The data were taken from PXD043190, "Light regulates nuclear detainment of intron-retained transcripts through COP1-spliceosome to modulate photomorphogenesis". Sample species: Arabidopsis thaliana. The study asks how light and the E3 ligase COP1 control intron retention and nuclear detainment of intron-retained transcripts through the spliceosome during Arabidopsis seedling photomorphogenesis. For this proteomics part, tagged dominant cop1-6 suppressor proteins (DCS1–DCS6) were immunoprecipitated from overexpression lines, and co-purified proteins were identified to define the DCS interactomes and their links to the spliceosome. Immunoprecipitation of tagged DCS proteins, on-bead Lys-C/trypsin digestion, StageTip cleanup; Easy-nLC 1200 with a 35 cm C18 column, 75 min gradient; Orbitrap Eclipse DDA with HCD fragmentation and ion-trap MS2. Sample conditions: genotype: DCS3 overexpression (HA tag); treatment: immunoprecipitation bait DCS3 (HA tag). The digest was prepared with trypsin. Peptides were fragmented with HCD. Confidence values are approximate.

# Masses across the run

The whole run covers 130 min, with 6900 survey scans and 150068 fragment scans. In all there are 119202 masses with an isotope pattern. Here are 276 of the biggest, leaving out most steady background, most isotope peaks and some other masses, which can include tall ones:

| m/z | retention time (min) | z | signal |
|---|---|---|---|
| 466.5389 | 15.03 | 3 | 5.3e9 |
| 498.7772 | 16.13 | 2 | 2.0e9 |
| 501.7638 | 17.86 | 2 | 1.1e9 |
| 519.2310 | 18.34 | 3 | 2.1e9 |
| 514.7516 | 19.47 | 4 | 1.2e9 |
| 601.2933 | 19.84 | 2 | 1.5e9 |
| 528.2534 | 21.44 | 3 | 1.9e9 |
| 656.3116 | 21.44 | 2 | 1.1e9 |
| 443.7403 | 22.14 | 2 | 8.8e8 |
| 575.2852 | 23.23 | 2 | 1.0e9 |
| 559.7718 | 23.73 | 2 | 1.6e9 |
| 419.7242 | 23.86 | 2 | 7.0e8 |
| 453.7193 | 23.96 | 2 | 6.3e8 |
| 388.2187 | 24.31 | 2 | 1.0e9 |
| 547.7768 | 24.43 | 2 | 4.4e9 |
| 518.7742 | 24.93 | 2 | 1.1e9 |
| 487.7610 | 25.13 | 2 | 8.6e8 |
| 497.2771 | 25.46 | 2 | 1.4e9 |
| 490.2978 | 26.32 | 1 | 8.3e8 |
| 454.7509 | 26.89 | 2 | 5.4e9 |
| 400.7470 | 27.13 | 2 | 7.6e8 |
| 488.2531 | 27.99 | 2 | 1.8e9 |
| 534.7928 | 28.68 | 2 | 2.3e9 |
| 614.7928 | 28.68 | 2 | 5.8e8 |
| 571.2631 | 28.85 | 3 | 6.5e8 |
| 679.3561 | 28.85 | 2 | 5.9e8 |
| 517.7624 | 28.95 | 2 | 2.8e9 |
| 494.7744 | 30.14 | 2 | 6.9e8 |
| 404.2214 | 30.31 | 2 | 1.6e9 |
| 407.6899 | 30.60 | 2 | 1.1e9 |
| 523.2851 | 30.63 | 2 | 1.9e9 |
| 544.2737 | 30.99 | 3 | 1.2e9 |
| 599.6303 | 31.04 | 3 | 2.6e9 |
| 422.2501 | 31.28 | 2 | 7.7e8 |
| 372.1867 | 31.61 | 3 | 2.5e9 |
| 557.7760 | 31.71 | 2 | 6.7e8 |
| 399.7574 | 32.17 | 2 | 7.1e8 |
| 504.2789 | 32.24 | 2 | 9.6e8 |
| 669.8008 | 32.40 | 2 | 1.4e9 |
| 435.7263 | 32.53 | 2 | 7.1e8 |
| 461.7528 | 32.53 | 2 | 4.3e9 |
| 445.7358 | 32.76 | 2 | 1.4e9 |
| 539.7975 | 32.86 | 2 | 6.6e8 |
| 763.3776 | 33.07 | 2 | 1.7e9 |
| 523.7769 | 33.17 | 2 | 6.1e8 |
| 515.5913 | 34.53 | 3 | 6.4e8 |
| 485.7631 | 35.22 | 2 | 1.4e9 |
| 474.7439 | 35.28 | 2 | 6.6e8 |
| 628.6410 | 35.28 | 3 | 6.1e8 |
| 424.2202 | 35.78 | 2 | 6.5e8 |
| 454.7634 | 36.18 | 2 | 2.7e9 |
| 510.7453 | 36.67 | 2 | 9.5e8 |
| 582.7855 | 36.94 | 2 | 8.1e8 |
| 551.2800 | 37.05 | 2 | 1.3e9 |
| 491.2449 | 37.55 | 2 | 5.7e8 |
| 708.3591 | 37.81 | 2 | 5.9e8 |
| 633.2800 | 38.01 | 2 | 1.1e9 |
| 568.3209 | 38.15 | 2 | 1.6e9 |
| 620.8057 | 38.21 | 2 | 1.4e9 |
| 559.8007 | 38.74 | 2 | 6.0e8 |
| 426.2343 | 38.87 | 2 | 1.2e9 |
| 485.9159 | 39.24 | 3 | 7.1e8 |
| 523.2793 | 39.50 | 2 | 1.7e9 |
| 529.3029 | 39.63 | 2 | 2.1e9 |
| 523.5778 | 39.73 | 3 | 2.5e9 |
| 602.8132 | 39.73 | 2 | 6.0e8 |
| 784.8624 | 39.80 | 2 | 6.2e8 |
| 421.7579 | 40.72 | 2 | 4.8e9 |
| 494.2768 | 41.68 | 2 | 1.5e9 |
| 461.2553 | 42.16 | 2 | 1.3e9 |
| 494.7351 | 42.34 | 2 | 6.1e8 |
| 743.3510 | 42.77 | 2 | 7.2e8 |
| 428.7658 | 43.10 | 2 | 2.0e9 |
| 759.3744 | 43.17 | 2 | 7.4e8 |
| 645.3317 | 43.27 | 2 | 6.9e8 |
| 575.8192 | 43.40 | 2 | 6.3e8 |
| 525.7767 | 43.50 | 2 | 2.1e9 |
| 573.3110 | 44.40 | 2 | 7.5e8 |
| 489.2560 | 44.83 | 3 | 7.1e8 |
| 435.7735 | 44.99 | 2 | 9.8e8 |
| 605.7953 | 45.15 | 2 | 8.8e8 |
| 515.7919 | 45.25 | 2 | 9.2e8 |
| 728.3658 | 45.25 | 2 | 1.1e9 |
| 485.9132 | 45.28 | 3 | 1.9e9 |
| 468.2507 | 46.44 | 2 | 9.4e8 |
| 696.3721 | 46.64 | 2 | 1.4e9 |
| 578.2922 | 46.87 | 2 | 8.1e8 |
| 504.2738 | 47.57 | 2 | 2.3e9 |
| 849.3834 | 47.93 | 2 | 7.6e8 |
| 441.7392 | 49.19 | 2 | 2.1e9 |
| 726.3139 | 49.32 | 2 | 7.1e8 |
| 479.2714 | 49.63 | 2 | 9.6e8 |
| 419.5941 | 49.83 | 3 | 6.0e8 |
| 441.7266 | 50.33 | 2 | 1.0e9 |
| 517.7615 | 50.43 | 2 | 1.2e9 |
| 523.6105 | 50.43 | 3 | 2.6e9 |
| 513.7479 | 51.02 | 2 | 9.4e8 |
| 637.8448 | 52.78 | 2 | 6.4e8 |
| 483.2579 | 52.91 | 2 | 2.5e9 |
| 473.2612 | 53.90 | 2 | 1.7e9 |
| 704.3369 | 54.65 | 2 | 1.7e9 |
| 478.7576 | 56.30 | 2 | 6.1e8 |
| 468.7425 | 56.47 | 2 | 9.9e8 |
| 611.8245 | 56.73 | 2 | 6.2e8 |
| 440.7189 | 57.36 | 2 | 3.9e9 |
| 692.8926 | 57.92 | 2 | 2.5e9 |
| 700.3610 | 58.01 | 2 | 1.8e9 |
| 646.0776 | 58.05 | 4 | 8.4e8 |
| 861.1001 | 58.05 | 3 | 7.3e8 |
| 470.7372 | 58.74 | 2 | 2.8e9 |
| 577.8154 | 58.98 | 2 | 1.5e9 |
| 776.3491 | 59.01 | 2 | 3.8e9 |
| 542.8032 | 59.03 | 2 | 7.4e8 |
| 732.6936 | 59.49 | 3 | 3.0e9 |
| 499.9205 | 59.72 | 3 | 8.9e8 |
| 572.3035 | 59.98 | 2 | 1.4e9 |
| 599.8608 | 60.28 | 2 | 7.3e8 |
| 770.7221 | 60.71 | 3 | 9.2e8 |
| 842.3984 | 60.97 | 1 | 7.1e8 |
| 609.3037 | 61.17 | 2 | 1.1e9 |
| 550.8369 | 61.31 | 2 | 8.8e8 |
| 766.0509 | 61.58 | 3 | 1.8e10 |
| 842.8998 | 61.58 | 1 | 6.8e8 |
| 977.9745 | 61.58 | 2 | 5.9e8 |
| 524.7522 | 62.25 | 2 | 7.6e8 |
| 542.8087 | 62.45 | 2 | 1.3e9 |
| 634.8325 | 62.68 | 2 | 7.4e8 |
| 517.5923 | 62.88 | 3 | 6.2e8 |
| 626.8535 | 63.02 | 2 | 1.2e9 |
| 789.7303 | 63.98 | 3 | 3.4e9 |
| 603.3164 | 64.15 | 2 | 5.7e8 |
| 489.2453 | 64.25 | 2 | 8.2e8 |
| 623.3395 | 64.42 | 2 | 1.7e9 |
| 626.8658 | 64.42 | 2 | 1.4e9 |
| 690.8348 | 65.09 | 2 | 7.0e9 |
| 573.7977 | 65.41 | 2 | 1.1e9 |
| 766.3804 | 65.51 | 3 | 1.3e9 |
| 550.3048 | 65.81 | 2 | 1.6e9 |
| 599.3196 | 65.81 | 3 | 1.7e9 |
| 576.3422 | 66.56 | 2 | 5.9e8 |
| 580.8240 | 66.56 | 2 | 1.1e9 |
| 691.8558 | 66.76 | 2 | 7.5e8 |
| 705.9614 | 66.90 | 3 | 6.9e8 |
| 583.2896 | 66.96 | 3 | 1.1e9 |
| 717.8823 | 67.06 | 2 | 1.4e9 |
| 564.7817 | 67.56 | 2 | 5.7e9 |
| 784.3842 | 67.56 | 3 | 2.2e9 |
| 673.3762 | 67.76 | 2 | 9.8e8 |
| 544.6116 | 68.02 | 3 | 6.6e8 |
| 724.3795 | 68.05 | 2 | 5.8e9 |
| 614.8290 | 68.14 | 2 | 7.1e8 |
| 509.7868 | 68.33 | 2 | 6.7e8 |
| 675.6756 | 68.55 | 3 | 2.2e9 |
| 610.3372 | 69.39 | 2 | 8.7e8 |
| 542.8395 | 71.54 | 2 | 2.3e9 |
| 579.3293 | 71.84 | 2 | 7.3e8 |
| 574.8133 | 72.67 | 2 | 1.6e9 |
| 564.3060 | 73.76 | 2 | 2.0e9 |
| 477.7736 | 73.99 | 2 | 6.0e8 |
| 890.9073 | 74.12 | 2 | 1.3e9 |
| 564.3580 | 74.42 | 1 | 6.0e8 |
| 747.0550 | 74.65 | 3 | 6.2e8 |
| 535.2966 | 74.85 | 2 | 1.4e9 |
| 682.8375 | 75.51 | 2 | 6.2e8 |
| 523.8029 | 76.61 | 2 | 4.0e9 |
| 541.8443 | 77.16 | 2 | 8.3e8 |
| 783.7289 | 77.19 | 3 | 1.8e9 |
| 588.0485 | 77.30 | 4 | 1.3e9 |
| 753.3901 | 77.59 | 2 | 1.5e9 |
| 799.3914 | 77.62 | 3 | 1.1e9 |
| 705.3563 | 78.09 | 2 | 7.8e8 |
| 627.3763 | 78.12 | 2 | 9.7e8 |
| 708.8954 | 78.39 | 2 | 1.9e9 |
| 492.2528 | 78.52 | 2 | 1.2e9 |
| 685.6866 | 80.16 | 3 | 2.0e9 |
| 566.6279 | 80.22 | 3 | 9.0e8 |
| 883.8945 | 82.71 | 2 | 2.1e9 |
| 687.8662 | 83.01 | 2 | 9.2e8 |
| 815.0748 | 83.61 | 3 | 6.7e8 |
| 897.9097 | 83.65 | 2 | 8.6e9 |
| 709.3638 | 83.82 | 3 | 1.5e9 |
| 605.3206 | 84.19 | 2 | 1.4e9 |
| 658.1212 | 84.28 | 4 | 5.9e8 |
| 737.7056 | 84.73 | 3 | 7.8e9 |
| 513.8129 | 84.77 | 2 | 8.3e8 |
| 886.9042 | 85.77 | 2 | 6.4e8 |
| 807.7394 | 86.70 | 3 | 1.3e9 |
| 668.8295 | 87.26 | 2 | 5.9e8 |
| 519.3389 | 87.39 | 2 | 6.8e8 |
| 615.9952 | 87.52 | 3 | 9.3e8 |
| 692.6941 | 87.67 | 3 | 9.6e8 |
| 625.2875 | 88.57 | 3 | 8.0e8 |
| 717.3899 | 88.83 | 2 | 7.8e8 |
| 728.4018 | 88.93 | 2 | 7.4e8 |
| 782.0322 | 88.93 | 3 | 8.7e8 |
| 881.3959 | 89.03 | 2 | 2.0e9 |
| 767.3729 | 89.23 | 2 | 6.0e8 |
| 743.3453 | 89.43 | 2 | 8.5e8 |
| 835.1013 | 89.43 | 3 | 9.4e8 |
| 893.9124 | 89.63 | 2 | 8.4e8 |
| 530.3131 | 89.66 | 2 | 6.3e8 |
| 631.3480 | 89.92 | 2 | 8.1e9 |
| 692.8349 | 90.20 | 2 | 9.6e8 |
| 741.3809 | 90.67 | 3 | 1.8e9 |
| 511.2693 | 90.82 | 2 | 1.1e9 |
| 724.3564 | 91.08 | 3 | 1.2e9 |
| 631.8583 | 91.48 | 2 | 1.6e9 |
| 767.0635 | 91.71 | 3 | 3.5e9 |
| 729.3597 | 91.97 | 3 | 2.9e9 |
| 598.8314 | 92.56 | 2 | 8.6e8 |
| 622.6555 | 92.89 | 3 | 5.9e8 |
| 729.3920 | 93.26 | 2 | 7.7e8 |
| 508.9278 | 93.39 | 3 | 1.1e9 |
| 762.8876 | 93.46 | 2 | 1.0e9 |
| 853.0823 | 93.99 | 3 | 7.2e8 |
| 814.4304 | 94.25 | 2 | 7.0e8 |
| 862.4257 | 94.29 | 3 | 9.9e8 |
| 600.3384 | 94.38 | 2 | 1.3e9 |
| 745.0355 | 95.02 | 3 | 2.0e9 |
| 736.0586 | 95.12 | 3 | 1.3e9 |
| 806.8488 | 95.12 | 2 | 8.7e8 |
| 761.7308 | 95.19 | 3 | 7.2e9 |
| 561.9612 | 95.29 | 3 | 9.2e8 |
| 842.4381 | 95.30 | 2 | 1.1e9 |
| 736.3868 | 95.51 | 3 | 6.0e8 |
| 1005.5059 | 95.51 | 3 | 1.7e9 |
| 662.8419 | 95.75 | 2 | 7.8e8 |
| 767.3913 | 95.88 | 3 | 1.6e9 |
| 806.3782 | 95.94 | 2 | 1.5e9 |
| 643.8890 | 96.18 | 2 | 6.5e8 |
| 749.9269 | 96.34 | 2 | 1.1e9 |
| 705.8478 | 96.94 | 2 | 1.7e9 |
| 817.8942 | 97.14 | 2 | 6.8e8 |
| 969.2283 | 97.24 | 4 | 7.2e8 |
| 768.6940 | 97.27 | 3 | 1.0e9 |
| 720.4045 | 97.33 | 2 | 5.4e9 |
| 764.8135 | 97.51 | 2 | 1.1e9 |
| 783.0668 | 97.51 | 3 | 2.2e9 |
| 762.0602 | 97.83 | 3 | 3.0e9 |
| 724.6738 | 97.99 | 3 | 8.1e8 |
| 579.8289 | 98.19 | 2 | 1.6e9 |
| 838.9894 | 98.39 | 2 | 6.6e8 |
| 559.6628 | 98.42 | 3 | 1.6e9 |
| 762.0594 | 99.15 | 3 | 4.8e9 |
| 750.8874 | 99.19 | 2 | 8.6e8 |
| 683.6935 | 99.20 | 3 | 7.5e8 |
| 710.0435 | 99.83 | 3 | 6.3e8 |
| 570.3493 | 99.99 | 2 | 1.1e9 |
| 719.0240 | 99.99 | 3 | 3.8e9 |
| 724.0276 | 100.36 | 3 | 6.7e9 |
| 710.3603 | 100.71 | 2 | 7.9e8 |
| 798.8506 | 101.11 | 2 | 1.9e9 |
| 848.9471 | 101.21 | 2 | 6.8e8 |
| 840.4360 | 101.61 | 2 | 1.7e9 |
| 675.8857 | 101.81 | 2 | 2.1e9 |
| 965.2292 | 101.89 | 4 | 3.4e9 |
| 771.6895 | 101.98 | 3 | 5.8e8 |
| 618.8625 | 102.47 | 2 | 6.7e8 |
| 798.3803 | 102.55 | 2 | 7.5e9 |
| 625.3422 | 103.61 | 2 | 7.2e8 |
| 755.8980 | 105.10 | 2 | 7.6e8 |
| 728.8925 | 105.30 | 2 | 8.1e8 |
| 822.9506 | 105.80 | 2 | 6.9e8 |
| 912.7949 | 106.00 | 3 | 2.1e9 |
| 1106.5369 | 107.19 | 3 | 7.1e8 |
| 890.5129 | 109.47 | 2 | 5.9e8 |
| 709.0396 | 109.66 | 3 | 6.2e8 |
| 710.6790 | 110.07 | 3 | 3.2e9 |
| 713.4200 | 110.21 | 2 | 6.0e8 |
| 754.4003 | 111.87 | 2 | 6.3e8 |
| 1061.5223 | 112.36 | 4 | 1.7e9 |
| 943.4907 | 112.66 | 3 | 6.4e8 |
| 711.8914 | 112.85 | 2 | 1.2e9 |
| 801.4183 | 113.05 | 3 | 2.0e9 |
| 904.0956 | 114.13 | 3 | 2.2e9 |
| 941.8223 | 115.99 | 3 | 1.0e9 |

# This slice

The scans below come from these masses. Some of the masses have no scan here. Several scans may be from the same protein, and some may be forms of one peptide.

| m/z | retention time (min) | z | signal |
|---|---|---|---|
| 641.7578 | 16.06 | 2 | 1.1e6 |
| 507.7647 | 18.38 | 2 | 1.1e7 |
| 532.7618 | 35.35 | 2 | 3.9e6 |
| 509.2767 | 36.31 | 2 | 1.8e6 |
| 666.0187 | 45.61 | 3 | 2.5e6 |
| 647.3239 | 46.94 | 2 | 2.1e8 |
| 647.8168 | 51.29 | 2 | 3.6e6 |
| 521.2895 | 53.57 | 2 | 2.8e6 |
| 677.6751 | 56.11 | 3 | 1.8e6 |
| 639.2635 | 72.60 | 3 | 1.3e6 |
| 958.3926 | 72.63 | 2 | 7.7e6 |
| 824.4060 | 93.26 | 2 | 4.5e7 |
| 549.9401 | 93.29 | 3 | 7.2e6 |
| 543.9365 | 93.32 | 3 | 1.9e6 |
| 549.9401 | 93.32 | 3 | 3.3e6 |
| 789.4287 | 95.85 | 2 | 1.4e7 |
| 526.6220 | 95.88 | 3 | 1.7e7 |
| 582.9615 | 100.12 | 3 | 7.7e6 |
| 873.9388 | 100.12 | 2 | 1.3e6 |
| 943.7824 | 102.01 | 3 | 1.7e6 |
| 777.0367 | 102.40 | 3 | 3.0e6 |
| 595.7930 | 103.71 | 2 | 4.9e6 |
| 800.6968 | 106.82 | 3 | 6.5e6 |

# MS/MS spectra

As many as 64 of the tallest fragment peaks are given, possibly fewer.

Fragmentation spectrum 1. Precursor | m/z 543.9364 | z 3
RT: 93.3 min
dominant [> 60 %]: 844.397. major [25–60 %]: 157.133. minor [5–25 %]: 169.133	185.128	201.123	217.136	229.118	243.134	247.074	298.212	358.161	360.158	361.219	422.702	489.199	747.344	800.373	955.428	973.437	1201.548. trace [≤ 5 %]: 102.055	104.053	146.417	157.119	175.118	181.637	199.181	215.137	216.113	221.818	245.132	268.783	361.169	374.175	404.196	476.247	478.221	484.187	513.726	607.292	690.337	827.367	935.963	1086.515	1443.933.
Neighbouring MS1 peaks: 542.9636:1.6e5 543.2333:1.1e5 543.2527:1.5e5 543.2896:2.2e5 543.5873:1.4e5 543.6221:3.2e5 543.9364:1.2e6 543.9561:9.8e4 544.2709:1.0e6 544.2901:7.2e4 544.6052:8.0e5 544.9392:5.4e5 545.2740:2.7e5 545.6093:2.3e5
ID: AILMDLEPGT[Dehydrated]MDSVR
Certainty: probable
Lower-ranked matches: none close
Source protein: Tubulin beta-6 chain (TUBB6, P29514)
Explained peaks: 102.055 (immonium E), 104.053 (immonium M), 157.133 (a2), 175.118 (y1), 185.128 (b2), 201.123 (internal-DL-CO), 215.137 (internal-LE-CO), 217.136 (internal-LM-CO), 229.118 (internal-DL), 243.134 (internal-LE), 245.132 (internal-LM), 247.074 (internal-MD), 298.212 (b3), 358.161 (internal-DLE), 360.158 (internal-LMD), 361.219 (y3), 374.175 (y7 2+), 422.702 (y8 2+), 476.247 (y4), 478.221 (y9-H2O 2+), 484.187 (internal-PGT[Dehydrated]MD), 489.199 (internal-MDLE), 607.292 (y5), 747.344 (y7), 827.367 (y8-NH3), 844.397 (y8), 955.428 (y9-H2O), 973.437 (y9), 1086.515 (y10), 1201.548 (y11)

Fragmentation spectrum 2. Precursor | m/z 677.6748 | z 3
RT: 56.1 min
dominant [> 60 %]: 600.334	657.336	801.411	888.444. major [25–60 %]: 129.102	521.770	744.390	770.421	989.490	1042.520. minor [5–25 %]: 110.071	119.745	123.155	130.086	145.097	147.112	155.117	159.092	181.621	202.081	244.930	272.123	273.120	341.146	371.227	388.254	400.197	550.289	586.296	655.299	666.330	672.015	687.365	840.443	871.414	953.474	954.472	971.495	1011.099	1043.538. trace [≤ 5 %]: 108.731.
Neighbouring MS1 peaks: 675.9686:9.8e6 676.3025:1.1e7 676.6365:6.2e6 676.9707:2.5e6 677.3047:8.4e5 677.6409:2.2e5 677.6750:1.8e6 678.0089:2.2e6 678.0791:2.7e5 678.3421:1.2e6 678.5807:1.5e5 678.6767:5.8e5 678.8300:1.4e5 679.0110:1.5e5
ID: KEAAWAISNATSGGSPDQIK
Certainty: confident
Lower-ranked matches: none close
Source protein: Importin subunit alpha-2 (IMPA2, F4JL11)
Explained peaks: 129.102 (y1-H2O), 130.086 (y1-NH3), 147.112 (y1), 159.092 (immonium W), 202.081 (internal-SN), 272.123 (internal-EAA), 273.120 (internal-SNA), 341.146 (internal-PDQ), 371.227 (y3-NH3), 388.254 (y3), 400.197 (internal-AAWA), 521.770 (b10 2+), 586.296 (b5), 600.334 (y5), 657.336 (b6), 687.365 (y6), 744.390 (y7), 770.421 (b7), 801.411 (y8), 871.414 (y9-NH3), 888.444 (y9), 953.474 (b9-H2O), 954.472 (b9-NH3), 971.495 (b9), 989.490 (y10)

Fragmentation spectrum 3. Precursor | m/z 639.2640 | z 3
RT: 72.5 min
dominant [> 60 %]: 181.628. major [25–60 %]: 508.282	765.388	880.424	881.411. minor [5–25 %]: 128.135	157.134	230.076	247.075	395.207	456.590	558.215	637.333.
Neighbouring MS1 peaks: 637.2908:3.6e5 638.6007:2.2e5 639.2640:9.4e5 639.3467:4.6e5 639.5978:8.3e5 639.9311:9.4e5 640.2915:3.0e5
ID: EDASAAMDNMDGAELYGR
Certainty: probable
Lower-ranked matches: none close
Source protein: hypothetical protein (At1g13690, A0A178WKP3)
Explained peaks: 395.207 (y3), 508.282 (y4), 637.333 (y5), 765.388 (y7), 880.424 (y8)

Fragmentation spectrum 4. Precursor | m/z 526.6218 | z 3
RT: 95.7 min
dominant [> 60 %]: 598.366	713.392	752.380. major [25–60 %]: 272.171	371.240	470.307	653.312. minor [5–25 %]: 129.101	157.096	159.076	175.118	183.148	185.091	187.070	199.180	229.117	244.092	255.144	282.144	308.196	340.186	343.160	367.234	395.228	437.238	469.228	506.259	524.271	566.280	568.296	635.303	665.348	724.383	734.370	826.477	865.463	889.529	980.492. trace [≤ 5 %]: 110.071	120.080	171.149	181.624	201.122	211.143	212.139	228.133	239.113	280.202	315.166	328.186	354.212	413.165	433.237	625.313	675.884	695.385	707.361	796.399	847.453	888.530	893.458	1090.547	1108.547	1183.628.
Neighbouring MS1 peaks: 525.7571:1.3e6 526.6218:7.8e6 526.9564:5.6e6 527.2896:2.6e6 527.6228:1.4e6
ID: SPPIEEVIDAGVVPR
Certainty: confident
Lower-ranked matches: none close
Source protein: Importin subunit alpha-2 (IMPA2, F4JL11)
Explained peaks: 157.096 (a2), 159.076 (internal-DA-CO), 175.118 (y1), 183.148 (internal-PI-CO), 185.091 (b2), 187.070 (internal-DA), 201.122 (internal-EV-CO), 211.143 (internal-PI), 228.133 (internal-AGV), 229.117 (internal-EV), 244.092 (internal-DAG), 255.144 (y2-NH3), 272.171 (y2), 282.144 (b3), 308.196 (internal-PPI), 328.186 (internal-VID), 340.186 (internal-PIE), 343.160 (internal-DAGV), 354.212 (y3-NH3), 367.234 (a4), 371.240 (y3), 395.228 (b4), 437.238 (internal-PPIE), 469.228 (internal-PIEE), 470.307 (y4), 506.259 (b5-H2O), 524.271 (b5), 566.280 (internal-PPIEE), 568.296 (internal-PIEEV), 598.366 (y6), 625.313 (a6), 635.303 (b6-H2O), 653.312 (b6), 665.348 (internal-PPIEEV), 695.385 (y7-H2O), 713.392 (y7), 724.383 (a7), 734.370 (b7-H2O), 752.380 (b7), 826.477 (y8), 847.453 (b8-H2O), 865.463 (b8), 980.492 (b9), 1090.547 (b11-H2O), 1108.547 (b11), 1183.628 (y11)

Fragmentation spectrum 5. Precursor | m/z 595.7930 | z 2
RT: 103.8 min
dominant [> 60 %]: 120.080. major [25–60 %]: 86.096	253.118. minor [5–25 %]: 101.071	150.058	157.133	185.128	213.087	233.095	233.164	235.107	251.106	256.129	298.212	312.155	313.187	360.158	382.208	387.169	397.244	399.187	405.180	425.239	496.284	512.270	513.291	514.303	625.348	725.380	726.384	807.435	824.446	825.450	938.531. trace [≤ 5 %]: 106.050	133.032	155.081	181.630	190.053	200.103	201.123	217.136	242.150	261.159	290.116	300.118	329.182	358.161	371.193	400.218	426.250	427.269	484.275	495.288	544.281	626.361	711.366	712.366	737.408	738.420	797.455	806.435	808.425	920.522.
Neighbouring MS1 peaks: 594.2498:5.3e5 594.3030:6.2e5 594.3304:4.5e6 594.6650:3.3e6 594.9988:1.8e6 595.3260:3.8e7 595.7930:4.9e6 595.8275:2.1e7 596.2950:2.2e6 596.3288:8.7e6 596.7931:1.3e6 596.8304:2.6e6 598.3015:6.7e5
Relative to scan 1, the neutral mass is about 439.22 Da lighter. Recurring here: scan 1's b2 and b3. Moved by the same mass: that scan's y8 to 405.180 (y4 here).
ID: AILMDLEPGTM
Certainty: confident
Lower-ranked matches: none close
Source protein: Tubulin beta-6 chain (TUBB6, P29514)
Explained peaks: 86.096 (immonium L/I), 150.058 (y1), 157.133 (a2), 185.128 (b2), 233.095 (y2-H2O), 251.106 (y2), 256.129 (internal-PGT), 290.116 (y3-H2O), 298.212 (b3), 358.161 (internal-DLE), 360.158 (internal-LMD), 387.169 (y4-H2O), 405.180 (y4), 544.281 (b5)

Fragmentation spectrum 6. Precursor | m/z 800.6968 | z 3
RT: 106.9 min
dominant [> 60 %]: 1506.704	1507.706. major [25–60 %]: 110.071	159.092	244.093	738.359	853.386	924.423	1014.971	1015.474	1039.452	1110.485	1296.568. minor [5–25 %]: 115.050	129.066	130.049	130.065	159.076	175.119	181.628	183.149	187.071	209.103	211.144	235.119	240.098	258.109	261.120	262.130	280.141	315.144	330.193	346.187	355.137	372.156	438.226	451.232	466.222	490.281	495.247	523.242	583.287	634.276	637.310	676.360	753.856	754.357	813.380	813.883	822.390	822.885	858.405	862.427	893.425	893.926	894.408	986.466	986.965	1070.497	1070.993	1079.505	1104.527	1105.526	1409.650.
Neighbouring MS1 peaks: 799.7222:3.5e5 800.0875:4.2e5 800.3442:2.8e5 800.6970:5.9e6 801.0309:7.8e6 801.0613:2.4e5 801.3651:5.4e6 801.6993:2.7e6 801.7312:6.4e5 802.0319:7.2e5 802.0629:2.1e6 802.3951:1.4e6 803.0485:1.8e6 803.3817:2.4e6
ID: GGEQGWAAHPLWADADTWFER
Certainty: confident
Lower-ranked matches: none close
Source protein: hypothetical protein (At1g13690, A0A178WKP3)
Explained peaks: 110.071 (immonium H), 115.050 (b2), 159.076 (internal-GE-CO), 159.092 (immonium W), 175.119 (y1), 183.149 (internal-PL-CO), 187.071 (internal-GE), 209.103 (internal-AH), 211.144 (internal-PL), 235.119 (internal-HP), 240.098 (internal-EQ-H2O), 244.093 (b3), 258.109 (internal-EQ), 280.141 (internal-AAH), 315.144 (internal-GWA), 372.156 (b4), 451.232 (y3), 466.222 (internal-WAAH), 583.287 (internal-PLWAD), 637.310 (y4), 738.359 (y5), 753.856 (y12 2+), 754.357 (y12 2+ isotope), 813.380 (y13-H2O 2+), 813.883 (y13-H2O 2+ isotope), 822.390 (y13 2+), 822.885 (y13 2+ isotope), 853.386 (y6), 893.425 (y15 2+), 893.926 (y15 2+ isotope), 924.423 (y7), 986.466 (y16 2+), 1014.971 (y17 2+), 1015.474 (y17 2+ isotope), 1039.452 (y8), 1070.497 (y18-NH3 2+), 1070.993 (y18-NH3 2+ isotope), 1104.527 (b11), 1105.526 (b11 isotope), 1110.485 (y9), 1296.568 (y10), 1409.650 (y11), 1506.704 (y12), 1507.706 (y12 isotope)

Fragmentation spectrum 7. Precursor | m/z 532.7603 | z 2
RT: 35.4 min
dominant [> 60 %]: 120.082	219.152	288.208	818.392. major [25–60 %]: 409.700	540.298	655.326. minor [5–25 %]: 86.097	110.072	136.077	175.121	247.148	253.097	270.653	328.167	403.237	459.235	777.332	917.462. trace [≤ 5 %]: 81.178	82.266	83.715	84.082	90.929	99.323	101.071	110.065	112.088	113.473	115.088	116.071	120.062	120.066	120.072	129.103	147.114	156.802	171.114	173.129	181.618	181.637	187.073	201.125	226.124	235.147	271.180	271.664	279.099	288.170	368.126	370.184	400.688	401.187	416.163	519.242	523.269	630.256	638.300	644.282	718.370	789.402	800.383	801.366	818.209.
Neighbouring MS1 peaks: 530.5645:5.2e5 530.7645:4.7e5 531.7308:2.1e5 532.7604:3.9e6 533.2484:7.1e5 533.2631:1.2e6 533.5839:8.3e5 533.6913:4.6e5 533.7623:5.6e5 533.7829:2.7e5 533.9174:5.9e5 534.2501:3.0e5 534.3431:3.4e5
ID: FVYDHDIR
Certainty: confident
Lower-ranked matches: none close
Source protein: Protein CLMP1 (CLMP1, O48802)
Explained peaks: 86.097 (immonium L/I), 110.072 (immonium H), 112.088 (immonium R-NH3), 120.082 (immonium F), 136.077 (immonium Y), 175.121 (y1), 219.152 (a2), 247.148 (b2), 253.097 (internal-DH), 270.653 (y4 2+), 271.180 (y2-NH3), 288.208 (y2), 328.167 (y5 2+), 368.126 (internal-DHD), 401.187 (y6-NH3 2+), 403.237 (y3), 409.700 (y6 2+), 416.163 (internal-YDH), 459.235 (y7 2+), 523.269 (y4-NH3), 540.298 (y4), 638.300 (y5-NH3), 655.326 (y5), 777.332 (b6), 800.383 (y6-H2O), 801.366 (y6-NH3), 818.392 (y6), 917.462 (y7)

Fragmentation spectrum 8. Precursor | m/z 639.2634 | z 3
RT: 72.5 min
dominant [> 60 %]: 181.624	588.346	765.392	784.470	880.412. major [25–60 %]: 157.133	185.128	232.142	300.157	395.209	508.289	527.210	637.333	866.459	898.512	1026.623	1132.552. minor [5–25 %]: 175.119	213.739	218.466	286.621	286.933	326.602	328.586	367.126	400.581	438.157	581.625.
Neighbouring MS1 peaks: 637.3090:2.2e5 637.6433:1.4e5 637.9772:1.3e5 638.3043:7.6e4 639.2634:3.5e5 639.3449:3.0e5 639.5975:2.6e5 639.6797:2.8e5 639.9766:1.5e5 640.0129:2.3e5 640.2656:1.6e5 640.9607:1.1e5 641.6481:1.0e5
Same precursor as scan 3 and at about the same time. Recurring here: that scan's y3, y4, y5, y7 and y8.
ID: EDASAAMDNMDGAELYGR
Certainty: probable
Lower-ranked matches: none close
Source protein: hypothetical protein (At1g13690, A0A178WKP3)
Explained peaks: 175.119 (y1), 232.142 (y2), 395.209 (y3), 508.289 (y4), 527.210 (b6-H2O), 637.333 (y5), 765.392 (y7), 880.412 (y8)

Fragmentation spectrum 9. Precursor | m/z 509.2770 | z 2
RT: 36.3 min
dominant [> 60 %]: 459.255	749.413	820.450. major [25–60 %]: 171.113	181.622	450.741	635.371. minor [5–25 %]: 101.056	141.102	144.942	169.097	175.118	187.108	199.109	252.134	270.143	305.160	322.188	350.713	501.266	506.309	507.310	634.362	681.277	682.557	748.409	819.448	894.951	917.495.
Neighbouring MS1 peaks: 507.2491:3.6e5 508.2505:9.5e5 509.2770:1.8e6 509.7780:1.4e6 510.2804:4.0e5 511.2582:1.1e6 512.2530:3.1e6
ID: TPANQAIFR
Certainty: confident
Lower-ranked matches: none close
Source protein: Aspartate--tRNA ligase 1, cytoplasmic (At4g26870, Q8H104)
Explained peaks: 171.113 (a2), 175.118 (y1), 199.109 (b2), 252.134 (b3-H2O), 270.143 (b3), 305.160 (y2-NH3), 322.188 (y2), 506.309 (y4), 634.362 (y5), 748.409 (y6), 819.448 (y7)

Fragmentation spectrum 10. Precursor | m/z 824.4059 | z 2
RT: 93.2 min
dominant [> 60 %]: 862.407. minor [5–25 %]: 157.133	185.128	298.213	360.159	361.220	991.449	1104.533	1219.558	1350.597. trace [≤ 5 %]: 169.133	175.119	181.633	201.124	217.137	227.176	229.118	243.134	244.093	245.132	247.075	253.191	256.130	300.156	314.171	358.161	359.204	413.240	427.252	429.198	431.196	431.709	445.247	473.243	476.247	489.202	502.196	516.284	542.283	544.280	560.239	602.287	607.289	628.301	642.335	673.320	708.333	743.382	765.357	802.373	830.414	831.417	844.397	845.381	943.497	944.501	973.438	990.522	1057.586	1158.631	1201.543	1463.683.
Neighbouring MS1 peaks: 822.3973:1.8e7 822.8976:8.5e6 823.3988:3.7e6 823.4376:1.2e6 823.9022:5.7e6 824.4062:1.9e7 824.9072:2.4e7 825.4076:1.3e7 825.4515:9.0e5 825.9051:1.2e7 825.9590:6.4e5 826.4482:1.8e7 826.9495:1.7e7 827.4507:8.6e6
Compared with scan 1, the neutral mass is about 18.01 Da heavier. Shared peaks include that scan's b2, b3, y1, y3, y4 and y5. Shifted by that mass, divided by the ion's charge: scan 1's y7 to 765.357, y8 to 862.407, y8 2+ to 431.709, y9 to 991.449, y10 to 1104.533.
ID: AILMDLEPGTMDSVR
Certainty: confident
Lower-ranked matches: none close
Source protein: Tubulin beta-6 chain (TUBB6, P29514)
Explained peaks: 157.133 (a2), 175.119 (y1), 185.128 (b2), 201.124 (internal-DL-CO), 217.137 (internal-LM-CO), 227.176 (internal-IL), 229.118 (internal-DL), 243.134 (internal-LE), 245.132 (internal-LM), 247.075 (internal-MD), 256.130 (internal-PGT), 298.213 (b3), 358.161 (internal-DLE), 360.159 (internal-LMD), 361.220 (y3), 431.709 (y8 2+), 473.243 (internal-ILMD), 476.247 (y4), 489.202 (internal-MDLE), 502.196 (internal-PGTMD), 516.284 (a5), 544.280 (b5), 607.289 (y5), 708.333 (y6), 765.357 (y7), 844.397 (y8-H2O), 845.381 (y8-NH3), 862.407 (y8), 973.438 (y9-H2O), 991.449 (y9), 1104.533 (y10), 1201.543 (y11-H2O), 1219.558 (y11), 1350.597 (y12), 1463.683 (y13)

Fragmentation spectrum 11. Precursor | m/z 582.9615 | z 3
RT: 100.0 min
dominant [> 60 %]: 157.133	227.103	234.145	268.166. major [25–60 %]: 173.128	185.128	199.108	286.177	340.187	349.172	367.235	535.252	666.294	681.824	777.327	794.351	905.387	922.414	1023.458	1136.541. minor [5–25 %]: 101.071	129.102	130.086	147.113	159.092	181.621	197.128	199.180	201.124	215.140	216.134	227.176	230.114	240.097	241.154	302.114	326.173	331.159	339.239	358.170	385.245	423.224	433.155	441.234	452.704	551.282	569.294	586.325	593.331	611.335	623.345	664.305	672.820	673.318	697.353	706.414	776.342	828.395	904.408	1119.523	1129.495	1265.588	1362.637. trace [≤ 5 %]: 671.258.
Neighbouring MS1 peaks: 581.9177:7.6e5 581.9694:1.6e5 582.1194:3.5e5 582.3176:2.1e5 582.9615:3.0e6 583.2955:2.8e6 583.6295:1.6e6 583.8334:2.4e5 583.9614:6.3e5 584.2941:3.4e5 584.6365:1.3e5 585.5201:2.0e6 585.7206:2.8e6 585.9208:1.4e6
ID: ALTVPELTQQMWDSK
Certainty: confident
Lower-ranked matches: none close
Source protein: Tubulin beta-6 chain (TUBB6, P29514)
Explained peaks: 101.071 (immonium Q), 129.102 (y1-H2O), 130.086 (y1-NH3), 147.113 (y1), 157.133 (a2), 159.092 (immonium W), 173.128 (internal-TV-CO), 185.128 (b2), 197.128 (internal-VP), 199.108 (internal-PE-CO), 201.124 (internal-TV), 215.140 (internal-LT), 216.134 (y2-H2O), 227.103 (internal-PE), 230.114 (internal-TQ), 234.145 (y2), 268.166 (b3-H2O), 286.177 (b3), 302.114 (internal-WD), 326.173 (internal-VPE), 331.159 (y3-H2O), 340.187 (internal-PEL), 349.172 (y3), 358.170 (internal-TQQ), 367.235 (b4-H2O), 385.245 (b4), 433.155 (internal-MWD), 441.234 (internal-PELT), 452.704 (y7-H2O 2+), 535.252 (y4), 569.294 (internal-PELTQ), 593.331 (b6-H2O), 611.335 (b6), 666.294 (y5), 672.820 (y11-H2O 2+), 673.318 (y11-H2O 2+ isotope), 681.824 (y11 2+), 697.353 (internal-PELTQQ), 706.414 (b7-H2O), 776.342 (y6-H2O), 777.327 (y6-NH3), 794.351 (y6), 904.408 (y7-H2O), 905.387 (y7-NH3), 922.414 (y7), 1023.458 (y8), 1119.523 (y9-NH3), 1136.541 (y9), 1265.588 (y10), 1362.637 (y11)

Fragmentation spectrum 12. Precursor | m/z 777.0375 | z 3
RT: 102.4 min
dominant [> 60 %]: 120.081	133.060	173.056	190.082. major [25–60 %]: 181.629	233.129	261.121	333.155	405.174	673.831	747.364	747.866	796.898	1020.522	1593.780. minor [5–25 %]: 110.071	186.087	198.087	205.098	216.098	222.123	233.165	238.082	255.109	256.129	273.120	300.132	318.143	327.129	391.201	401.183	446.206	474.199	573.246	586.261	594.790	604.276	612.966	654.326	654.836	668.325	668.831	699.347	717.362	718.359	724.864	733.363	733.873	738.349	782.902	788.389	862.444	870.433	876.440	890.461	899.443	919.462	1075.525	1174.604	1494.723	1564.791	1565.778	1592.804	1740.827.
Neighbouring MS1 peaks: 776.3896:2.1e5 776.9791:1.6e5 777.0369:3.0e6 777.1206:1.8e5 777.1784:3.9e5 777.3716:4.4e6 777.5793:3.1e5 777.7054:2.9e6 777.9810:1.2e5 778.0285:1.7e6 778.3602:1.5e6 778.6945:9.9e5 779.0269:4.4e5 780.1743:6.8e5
ID: TGPYGQIFRPDNFVFGQSGAGN
Certainty: confident
Lower-ranked matches: none close
Source protein: Tubulin beta-6 chain (TUBB6, P29514)
Explained peaks: 120.081 (immonium F), 133.060 (y1), 173.056 (y2-NH3), 186.087 (internal-GQ), 190.082 (y2), 198.087 (internal-QS-H2O), 205.098 (internal-FG), 216.098 (internal-QS), 255.109 (internal-GQS-H2O), 256.129 (b3), 261.121 (y3), 273.120 (internal-GQS), 300.132 (y4-H2O), 318.143 (y4), 327.129 (internal-PDN), 333.155 (internal-FGQ), 401.183 (b4-H2O), 405.174 (y5), 446.206 (internal-PYGQ), 474.199 (internal-PDNF), 586.261 (b6-H2O), 604.276 (b6), 673.831 (b12 2+), 699.347 (b7-H2O), 717.362 (b7), 738.349 (b13-H2O 2+), 747.364 (b13 2+), 747.866 (b13 2+ isotope), 788.389 (b14-NH3 2+), 796.898 (b14 2+), 870.433 (b15 2+), 1020.522 (b9), 1564.791 (a14), 1592.804 (b14)

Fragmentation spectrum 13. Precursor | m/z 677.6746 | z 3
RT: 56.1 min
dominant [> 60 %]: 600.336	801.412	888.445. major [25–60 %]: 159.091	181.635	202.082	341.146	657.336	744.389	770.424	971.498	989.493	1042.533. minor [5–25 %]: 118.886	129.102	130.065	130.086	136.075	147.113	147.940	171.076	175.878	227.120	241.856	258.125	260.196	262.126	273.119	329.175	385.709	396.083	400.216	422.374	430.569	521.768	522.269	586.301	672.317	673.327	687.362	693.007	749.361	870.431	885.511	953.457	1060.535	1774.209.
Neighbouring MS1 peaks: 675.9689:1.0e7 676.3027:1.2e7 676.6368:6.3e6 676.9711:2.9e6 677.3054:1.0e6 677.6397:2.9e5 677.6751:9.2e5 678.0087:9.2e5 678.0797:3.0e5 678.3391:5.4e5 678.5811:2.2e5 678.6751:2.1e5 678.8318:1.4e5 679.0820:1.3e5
The same precursor as scan 2 and at about the same time. Recurring here: that scan's b10 2+, y1, y5, y6, y7, y8, y9 and y10.
ID: KEAAWAISNATSGGSPDQIK
Certainty: confident
Lower-ranked matches: none close
Source protein: Importin subunit alpha-2 (IMPA2, F4JL11)
Explained peaks: 129.102 (y1-H2O), 130.086 (y1-NH3), 147.113 (y1), 159.091 (immonium W), 202.082 (internal-SN), 258.125 (internal-AW), 260.196 (y2), 273.119 (internal-SNA), 329.175 (b6 2+), 341.146 (internal-PDQ), 385.709 (b7 2+), 400.216 (b4), 521.768 (b10 2+), 522.269 (b10 2+ isotope), 586.301 (b5), 600.336 (y5), 657.336 (b6), 687.362 (y6), 744.389 (y7), 770.424 (b7), 801.412 (y8), 870.431 (y9-H2O), 888.445 (y9), 971.498 (b9), 989.493 (y10), 1042.533 (b10), 1060.535 (y11)

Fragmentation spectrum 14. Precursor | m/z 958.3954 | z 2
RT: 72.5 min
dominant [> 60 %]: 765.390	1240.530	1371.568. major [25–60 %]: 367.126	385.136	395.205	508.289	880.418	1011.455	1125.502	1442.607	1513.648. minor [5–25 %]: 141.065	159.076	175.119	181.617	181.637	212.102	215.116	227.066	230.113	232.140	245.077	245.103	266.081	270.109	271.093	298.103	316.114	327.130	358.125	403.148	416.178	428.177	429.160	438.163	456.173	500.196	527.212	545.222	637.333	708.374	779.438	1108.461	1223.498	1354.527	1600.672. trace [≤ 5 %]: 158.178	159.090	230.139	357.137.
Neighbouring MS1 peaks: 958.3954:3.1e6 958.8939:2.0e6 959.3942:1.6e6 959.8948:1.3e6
The same neutral mass as scan 3, in a different charge state and at about the same time. Recurring here: that scan's y3, y4, y5, y7 and y8.
ID: EDASAAMDNMDGAELYGR
Certainty: confident
Lower-ranked matches: none close
Source protein: hypothetical protein (At1g13690, A0A178WKP3)
Explained peaks: 141.065 (internal-AS-H2O), 159.076 (internal-AS), 175.119 (y1), 212.102 (internal-ASA-H2O), 215.116 (y2-NH3), 227.066 (b2-H2O), 230.113 (internal-ASA), 232.140 (y2), 245.077 (b2), 298.103 (b3-H2O), 316.114 (b3), 385.136 (b4-H2O), 395.205 (y3), 403.148 (b4), 456.173 (b5-H2O), 508.289 (y4), 527.212 (b6-H2O), 545.222 (b6), 637.333 (y5), 708.374 (y6), 765.390 (y7), 880.418 (y8), 1011.455 (y9), 1108.461 (y10-NH3), 1125.502 (y10), 1223.498 (y11-NH3), 1240.530 (y11), 1354.527 (y12-NH3), 1371.568 (y12), 1442.607 (y13), 1513.648 (y14), 1600.672 (y15)

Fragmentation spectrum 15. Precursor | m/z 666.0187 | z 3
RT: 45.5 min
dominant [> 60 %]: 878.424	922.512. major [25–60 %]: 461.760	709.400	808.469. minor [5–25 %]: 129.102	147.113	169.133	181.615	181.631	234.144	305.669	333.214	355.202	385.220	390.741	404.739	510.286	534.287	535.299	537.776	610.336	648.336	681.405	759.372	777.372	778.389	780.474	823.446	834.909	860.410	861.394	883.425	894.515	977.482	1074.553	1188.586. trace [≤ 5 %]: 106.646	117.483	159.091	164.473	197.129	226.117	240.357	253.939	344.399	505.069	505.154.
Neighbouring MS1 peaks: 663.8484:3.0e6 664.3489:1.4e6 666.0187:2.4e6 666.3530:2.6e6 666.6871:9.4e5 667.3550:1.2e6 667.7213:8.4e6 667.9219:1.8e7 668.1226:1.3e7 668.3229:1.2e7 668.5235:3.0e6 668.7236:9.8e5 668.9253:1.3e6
ID: VERPQVVNPVTENGGSVSK
Certainty: confident
Lower-ranked matches: none close
Source protein: Protein CLMP1 (CLMP1, O48802)
Explained peaks: 129.102 (y1-H2O), 147.113 (y1), 169.133 (internal-PV-CO), 197.129 (internal-PV), 226.117 (internal-PQ), 234.144 (y2), 305.669 (b5 2+), 333.214 (y3), 355.202 (b6 2+), 385.220 (b3), 404.739 (b7 2+), 461.760 (b8 2+), 510.286 (b9 2+), 534.287 (y6), 537.776 (y11 2+), 610.336 (b5), 648.336 (y7), 681.405 (a6), 709.400 (b6), 759.372 (y8-H2O), 777.372 (y8), 780.474 (a7), 808.469 (b7), 860.410 (y9-H2O), 861.394 (y9-NH3), 878.424 (y9), 894.515 (a8), 922.512 (b8), 977.482 (y10), 1074.553 (y11), 1188.586 (y12)

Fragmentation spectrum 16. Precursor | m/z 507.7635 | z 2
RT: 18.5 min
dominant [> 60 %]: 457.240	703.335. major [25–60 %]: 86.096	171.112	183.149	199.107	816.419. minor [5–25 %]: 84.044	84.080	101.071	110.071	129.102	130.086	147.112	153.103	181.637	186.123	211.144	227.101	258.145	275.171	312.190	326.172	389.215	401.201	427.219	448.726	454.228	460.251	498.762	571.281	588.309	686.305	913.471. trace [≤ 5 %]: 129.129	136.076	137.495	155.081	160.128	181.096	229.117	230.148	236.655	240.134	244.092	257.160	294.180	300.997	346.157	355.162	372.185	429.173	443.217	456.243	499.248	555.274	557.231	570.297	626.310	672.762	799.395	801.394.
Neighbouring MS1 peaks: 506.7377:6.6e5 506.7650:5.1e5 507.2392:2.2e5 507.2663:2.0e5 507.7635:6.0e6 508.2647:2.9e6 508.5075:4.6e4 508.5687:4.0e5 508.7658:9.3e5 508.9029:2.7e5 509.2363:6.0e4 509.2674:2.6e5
ID: TPLDQANQK
Certainty: confident
Lower-ranked matches: none close
Source protein: hypothetical protein (At1g13690, A0A178WKP3)
Explained peaks: 84.044 (immonium Q-NH3), 84.080 (immonium K-NH3), 86.096 (immonium L/I), 101.071 (immonium Q), 129.102 (y1-H2O), 130.086 (y1-NH3), 147.112 (y1), 171.112 (a2), 181.096 (b2-H2O), 183.149 (internal-PL-CO), 199.107 (b2), 211.144 (internal-PL), 229.117 (internal-LD), 244.092 (internal-DQ), 257.160 (y2-H2O), 258.145 (y2-NH3), 275.171 (y2), 294.180 (b3-H2O), 312.190 (b3), 326.172 (internal-PLD), 372.185 (y3-NH3), 389.215 (y3), 427.219 (b4), 429.173 (internal-DQAN), 448.726 (y8-NH3 2+), 454.228 (internal-PLDQ), 457.240 (y8 2+), 460.251 (y4), 498.762 (precursor-H2O 2+), 499.248 (precursor-NH3 2+), 555.274 (b5), 571.281 (y5-NH3), 588.309 (y5), 626.310 (b6), 686.305 (y6-NH3), 703.335 (y6), 799.395 (y7-NH3), 816.419 (y7), 913.471 (y8)

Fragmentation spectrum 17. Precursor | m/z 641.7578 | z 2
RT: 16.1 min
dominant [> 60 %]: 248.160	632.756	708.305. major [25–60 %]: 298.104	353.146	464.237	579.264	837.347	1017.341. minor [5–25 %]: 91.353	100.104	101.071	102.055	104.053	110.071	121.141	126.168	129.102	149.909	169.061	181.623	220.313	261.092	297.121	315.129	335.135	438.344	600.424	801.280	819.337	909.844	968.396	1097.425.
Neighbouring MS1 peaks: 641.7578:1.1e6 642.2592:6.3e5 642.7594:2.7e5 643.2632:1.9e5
ID: QGEMEEDTDTK
Certainty: confident
Lower-ranked matches: none close
Source protein: hypothetical protein (At1g13690, A0A178WKP3)
Explained peaks: 101.071 (a1), 102.055 (immonium E), 104.053 (immonium M), 129.102 (y1-H2O), 169.061 (b2-NH3), 248.160 (y2), 261.092 (internal-EM), 297.121 (b3-H2O), 298.104 (b3-NH3), 315.129 (b3), 464.237 (y4), 579.264 (y5), 632.756 (precursor-H2O 2+), 708.305 (y6), 801.280 (b7-H2O), 819.337 (y7-H2O), 837.347 (y7), 968.396 (y8), 1017.341 (b9-H2O), 1097.425 (y9)

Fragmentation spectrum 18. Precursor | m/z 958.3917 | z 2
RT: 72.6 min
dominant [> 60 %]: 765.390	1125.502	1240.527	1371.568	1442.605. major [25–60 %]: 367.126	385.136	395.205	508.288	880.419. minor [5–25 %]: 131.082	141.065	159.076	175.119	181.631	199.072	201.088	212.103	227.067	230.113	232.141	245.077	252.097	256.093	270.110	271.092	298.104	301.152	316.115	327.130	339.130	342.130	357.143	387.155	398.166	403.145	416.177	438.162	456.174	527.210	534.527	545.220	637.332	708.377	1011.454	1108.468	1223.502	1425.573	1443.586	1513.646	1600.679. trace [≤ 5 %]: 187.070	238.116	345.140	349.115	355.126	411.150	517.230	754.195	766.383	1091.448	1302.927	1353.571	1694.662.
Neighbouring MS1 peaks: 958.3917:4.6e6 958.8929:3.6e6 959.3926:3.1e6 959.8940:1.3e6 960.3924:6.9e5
Same neutral mass as scan 8, in a different charge state and at about the same time. The peaks in common include that scan's y1, y2, y3, y4, y5, y7 and y8.
ID: EDASAAMDNMDGAELYGR
Certainty: confident
Lower-ranked matches: none close
Source protein: hypothetical protein (At1g13690, A0A178WKP3)
Explained peaks: 131.082 (internal-AS-CO), 141.065 (internal-AS-H2O), 159.076 (internal-AS), 175.119 (y1), 187.070 (internal-DA), 201.088 (internal-AE), 212.103 (internal-ASA-H2O), 227.067 (b2-H2O), 230.113 (internal-ASA), 232.141 (y2), 245.077 (b2), 298.104 (b3-H2O), 301.152 (internal-ASAA), 316.115 (b3), 345.140 (internal-DASA), 385.136 (b4-H2O), 395.205 (y3), 403.145 (b4), 456.174 (b5-H2O), 508.288 (y4), 517.230 (a6), 527.210 (b6-H2O), 545.220 (b6), 637.332 (y5), 765.390 (y7), 880.419 (y8), 1011.454 (y9), 1108.468 (y10-NH3), 1125.502 (y10), 1223.502 (y11-NH3), 1240.527 (y11), 1371.568 (y12), 1425.573 (y13-NH3), 1442.605 (y13), 1513.646 (y14), 1600.679 (y15)

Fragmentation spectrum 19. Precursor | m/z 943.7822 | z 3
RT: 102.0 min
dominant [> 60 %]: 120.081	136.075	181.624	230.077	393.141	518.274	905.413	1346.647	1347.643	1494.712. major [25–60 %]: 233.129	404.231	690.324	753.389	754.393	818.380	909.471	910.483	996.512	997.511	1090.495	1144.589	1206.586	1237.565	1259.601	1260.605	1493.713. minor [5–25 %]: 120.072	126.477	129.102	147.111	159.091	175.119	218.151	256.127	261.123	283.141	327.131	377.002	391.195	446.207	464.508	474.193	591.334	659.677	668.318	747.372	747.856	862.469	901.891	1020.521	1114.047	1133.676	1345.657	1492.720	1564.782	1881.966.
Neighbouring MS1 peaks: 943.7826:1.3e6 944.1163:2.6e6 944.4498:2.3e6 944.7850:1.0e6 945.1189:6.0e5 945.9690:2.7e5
Relative to scan 12, the neutral mass is about 500.23 Da heavier. The peaks in common include that scan's b3, b9 and b13 2+. Moved by the same mass: that scan's y2 to 690.324 (y6 here), y4 to 818.380 (y8 here), y5 to 905.413 (y9 here).
ID: TGPYGQIFRPDNFVFGQSGAGN[Deamidated]NWAK
Certainty: probable
Lower-ranked matches: TGPYGQIFRPDNFVFGQSGAGNN[Deamidated]WAK, unlikely
Same sequence; the site is what is uncertain.
Source protein: Tubulin beta-6 chain (TUBB6, P29514)
Explained peaks, taking the likeliest candidate: 120.081 (immonium F), 129.102 (y1-H2O), 136.075 (immonium Y), 147.111 (y1), 159.091 (immonium W), 218.151 (y2), 256.127 (b3), 327.131 (internal-PDN), 404.231 (y3), 446.207 (internal-PYGQ), 518.274 (y4), 690.324 (y6), 747.372 (b13 2+), 818.380 (y8), 905.413 (y9), 1020.521 (b9), 1090.495 (y11), 1237.565 (y12), 1346.647 (b12), 1347.643 (b12 isotope), 1493.713 (b13)

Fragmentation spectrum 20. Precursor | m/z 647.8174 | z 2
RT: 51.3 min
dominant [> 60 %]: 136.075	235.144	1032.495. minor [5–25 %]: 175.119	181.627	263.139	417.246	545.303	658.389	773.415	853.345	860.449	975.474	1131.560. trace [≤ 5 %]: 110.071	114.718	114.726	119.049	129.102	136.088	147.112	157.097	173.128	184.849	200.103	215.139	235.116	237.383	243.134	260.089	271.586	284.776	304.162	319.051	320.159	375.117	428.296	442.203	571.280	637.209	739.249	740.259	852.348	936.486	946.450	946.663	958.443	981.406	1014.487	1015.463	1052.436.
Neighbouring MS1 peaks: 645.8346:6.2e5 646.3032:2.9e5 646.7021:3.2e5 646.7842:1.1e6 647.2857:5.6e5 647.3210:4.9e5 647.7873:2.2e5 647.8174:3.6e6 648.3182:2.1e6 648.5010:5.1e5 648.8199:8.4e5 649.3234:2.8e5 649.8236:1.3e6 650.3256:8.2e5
ID: YVGN[Deamidated]SDLQLER
Certainty: confident
Lower-ranked matches: none close
Source protein: Tubulin beta-6 chain (TUBB6, P29514)
Explained peaks: 129.102 (internal-VG-CO), 136.075 (immonium Y), 157.097 (internal-VG), 175.119 (y1), 215.139 (internal-LE-CO), 235.144 (a2), 243.134 (internal-LE), 260.089 (internal-GN[Deamidated]S), 263.139 (b2), 304.162 (y2), 320.159 (b3), 375.117 (internal-GN[Deamidated]SD), 417.246 (y3), 545.303 (y4), 658.389 (y5), 773.415 (y6), 860.449 (y7), 958.443 (y8-NH3), 975.474 (y8), 1014.487 (y9-H2O), 1015.463 (y9-NH3), 1032.495 (y9), 1131.560 (y10)

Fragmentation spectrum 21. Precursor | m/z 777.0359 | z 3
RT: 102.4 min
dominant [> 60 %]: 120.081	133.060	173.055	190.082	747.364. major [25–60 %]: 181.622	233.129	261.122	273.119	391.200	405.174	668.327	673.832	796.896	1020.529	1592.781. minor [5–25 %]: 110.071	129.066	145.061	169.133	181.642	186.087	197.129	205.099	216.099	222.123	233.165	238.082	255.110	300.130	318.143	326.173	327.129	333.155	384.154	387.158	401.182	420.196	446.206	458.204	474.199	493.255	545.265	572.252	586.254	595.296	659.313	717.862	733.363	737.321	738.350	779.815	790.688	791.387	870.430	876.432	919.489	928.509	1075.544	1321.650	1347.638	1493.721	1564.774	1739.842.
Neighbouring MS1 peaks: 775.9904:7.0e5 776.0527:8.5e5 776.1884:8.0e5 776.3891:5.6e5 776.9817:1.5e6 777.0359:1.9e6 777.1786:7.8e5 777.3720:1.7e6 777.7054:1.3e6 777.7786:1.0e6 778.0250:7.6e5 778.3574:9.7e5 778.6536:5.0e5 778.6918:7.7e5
Same precursor as scan 12 and at about the same time. The peaks in common include scan 12's b14, b14 2+, b15 2+, y1, y2, y3, y4 and y5.
ID: TGPYGQIFRPDNFVFGQSGAGN
Certainty: probable
Lower-ranked matches: none close
Source protein: Tubulin beta-6 chain (TUBB6, P29514)
Explained peaks: 120.081 (immonium F), 129.066 (internal-GA), 133.060 (y1), 145.061 (internal-SG), 173.055 (y2-NH3), 186.087 (internal-GQ), 190.082 (y2), 205.099 (internal-FG), 216.099 (internal-QS), 255.110 (internal-GQS-H2O), 261.122 (y3), 273.119 (internal-GQS), 300.130 (y4-H2O), 318.143 (y4), 327.129 (internal-PDN), 333.155 (internal-FGQ), 387.158 (y5-H2O), 401.182 (b4-H2O), 405.174 (y5), 446.206 (internal-PYGQ), 458.204 (b5-H2O), 474.199 (internal-PDNF), 572.252 (y7-H2O), 586.254 (b6-H2O), 673.832 (b12 2+), 737.321 (y8), 738.350 (b13-H2O 2+), 747.364 (b13 2+), 796.896 (b14 2+), 870.430 (b15 2+), 1020.529 (b9), 1493.721 (b13), 1592.781 (b14), 1739.842 (b15)

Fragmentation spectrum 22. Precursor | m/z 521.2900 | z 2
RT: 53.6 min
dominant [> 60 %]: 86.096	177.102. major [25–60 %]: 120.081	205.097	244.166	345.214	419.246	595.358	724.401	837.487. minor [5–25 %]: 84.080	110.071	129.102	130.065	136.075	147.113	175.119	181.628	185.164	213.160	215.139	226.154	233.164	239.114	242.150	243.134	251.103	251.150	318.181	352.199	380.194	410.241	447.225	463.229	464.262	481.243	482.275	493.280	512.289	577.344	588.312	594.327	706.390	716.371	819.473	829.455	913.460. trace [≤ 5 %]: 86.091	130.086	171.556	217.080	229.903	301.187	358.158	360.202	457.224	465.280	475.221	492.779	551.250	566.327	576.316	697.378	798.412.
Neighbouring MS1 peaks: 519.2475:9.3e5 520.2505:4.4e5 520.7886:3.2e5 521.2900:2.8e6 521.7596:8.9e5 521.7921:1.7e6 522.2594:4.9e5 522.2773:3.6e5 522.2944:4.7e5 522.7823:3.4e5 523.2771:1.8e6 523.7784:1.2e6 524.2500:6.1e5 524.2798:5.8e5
ID: GFLEIHTPK
Certainty: confident
Lower-ranked matches: none close
Source protein: Aspartate--tRNA ligase 1, cytoplasmic (At4g26870, Q8H104)
Explained peaks: 84.080 (immonium K-NH3), 86.096 (immonium L/I), 110.071 (immonium H), 120.081 (immonium F), 129.102 (y1-H2O), 130.086 (y1-NH3), 147.113 (y1), 177.102 (a2), 205.097 (b2), 215.139 (internal-LE-CO), 226.154 (y2-H2O), 239.114 (internal-HT), 243.134 (internal-LE), 244.166 (y2), 251.150 (internal-IH), 318.181 (b3), 345.214 (y3), 352.199 (internal-IHT), 380.194 (internal-EIH), 410.241 (y7-H2O 2+), 419.246 (y7 2+), 447.225 (b4), 464.262 (y4-H2O), 481.243 (internal-EIHT), 482.275 (y4), 492.779 (y8 2+), 493.280 (internal-LEIH), 512.289 (precursor-H2O 2+), 577.344 (y5-H2O), 595.358 (y5), 706.390 (y6-H2O), 724.401 (y6), 798.412 (b7), 819.473 (y7-H2O), 837.487 (y7)

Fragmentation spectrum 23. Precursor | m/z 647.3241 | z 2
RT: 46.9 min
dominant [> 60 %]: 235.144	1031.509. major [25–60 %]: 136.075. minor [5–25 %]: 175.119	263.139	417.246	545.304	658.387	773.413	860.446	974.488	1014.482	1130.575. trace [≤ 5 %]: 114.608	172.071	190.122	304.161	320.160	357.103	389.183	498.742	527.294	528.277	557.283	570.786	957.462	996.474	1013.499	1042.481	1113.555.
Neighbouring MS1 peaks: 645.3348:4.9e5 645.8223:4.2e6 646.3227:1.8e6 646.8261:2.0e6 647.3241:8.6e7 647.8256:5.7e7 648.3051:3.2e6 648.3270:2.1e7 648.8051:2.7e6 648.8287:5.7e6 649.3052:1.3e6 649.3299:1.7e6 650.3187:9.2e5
Against scan 20, the neutral mass is about 0.99 Da lighter. The peaks in common include that scan's b3, y1, y2, y3, y4, y5, y6 and y7. Shifted by that mass: that scan's y8 to 974.488, y9 to 1031.509, y10 to 1130.575.
ID: YVGNSDLQLER
Certainty: confident
Lower-ranked matches: none close
Source protein: Tubulin beta-6 chain (TUBB6, P29514)
Explained peaks: 136.075 (immonium Y), 172.071 (internal-GN), 175.119 (y1), 235.144 (a2), 263.139 (b2), 304.161 (y2), 320.160 (b3), 417.246 (y3), 527.294 (y4-H2O), 528.277 (y4-NH3), 545.304 (y4), 557.283 (y10-NH3 2+), 658.387 (y5), 773.413 (y6), 860.446 (y7), 957.462 (y8-NH3), 974.488 (y8), 1013.499 (y9-H2O), 1014.482 (y9-NH3), 1031.509 (y9), 1113.555 (y10-NH3), 1130.575 (y10)

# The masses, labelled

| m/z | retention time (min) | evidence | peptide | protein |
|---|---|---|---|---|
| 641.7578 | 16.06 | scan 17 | QGEMEEDTDTK | hypothetical protein (A0A178WKP3) |
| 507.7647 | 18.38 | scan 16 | TPLDQANQK | hypothetical protein (A0A178WKP3) |
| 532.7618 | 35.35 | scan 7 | FVYDHDIR | CLMP1 |
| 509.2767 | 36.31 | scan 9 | TPANQAIFR | At4g26870 |
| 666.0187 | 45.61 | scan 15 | VERPQVVNPVTENGGSVSK | CLMP1 |
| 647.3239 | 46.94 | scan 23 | YVGNSDLQLER | TUBB6 |
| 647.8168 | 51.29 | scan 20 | YVGN[Deamidated]SDLQLER | TUBB6 |
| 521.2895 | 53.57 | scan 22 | GFLEIHTPK | At4g26870 |
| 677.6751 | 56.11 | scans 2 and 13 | KEAAWAISNATSGGSPDQIK | IMPA2 |
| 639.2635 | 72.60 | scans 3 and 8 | EDASAAMDNMDGAELYGR | hypothetical protein (A0A178WKP3) |
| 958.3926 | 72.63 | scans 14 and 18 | EDASAAMDNMDGAELYGR | hypothetical protein (A0A178WKP3) |
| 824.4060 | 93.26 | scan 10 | AILMDLEPGTMDSVR | TUBB6 |
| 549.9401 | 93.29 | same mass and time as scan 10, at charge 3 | AILMDLEPGTMDSVR | TUBB6 |
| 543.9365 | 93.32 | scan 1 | AILMDLEPGT[Dehydrated]MDSVR | TUBB6 |
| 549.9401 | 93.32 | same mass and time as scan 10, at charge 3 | AILMDLEPGTMDSVR | TUBB6 |
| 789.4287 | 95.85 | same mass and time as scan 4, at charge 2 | SPPIEEVIDAGVVPR | IMPA2 |
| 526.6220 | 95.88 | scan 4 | SPPIEEVIDAGVVPR | IMPA2 |
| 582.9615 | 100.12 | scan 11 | ALTVPELTQQMWDSK | TUBB6 |
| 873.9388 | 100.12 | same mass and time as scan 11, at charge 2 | ALTVPELTQQMWDSK | TUBB6 |
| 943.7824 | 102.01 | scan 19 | TGPYGQIFRPDNFVFGQSGAGN[Deamidated]NWAK (site uncertain) | TUBB6 |
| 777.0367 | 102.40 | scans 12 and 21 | TGPYGQIFRPDNFVFGQSGAGN | TUBB6 |
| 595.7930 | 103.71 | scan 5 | AILMDLEPGTM | TUBB6 |
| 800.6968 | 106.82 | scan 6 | GGEQGWAAHPLWADADTWFER | hypothetical protein (A0A178WKP3) |

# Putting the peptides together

- Scans 1, 5, 10, 11, 12, 19, 20, 21 and 23: 6 peptides of Tubulin beta-6 chain (TUBB6, P29514). These scans cover residues 36-46, 63-103 and 283-297 of its 449 residues.
- Scans 2, 4 and 13: 2 peptides of Importin subunit alpha-2 (IMPA2, F4JL11). These scans cover residues 110-124 and 392-411 of its 535 residues.
- Scans 3, 6, 8, 14, 16, 17 and 18: 4 peptides of hypothetical protein (At1g13690, A0A178WKP3). These scans cover residues 44-52, 65-82, 96-116 and 150-160 of its 177 residues.
- Scans 7 and 15: 2 peptides of Protein CLMP1 (CLMP1, O48802). These scans cover residues 231-249 and 295-302 of its 751 residues.
- Scans 9 and 22: 2 peptides of Aspartate--tRNA ligase 1, cytoplasmic (At4g26870, Q8H104). These scans cover residues 220-228 and 245-253 of its 532 residues.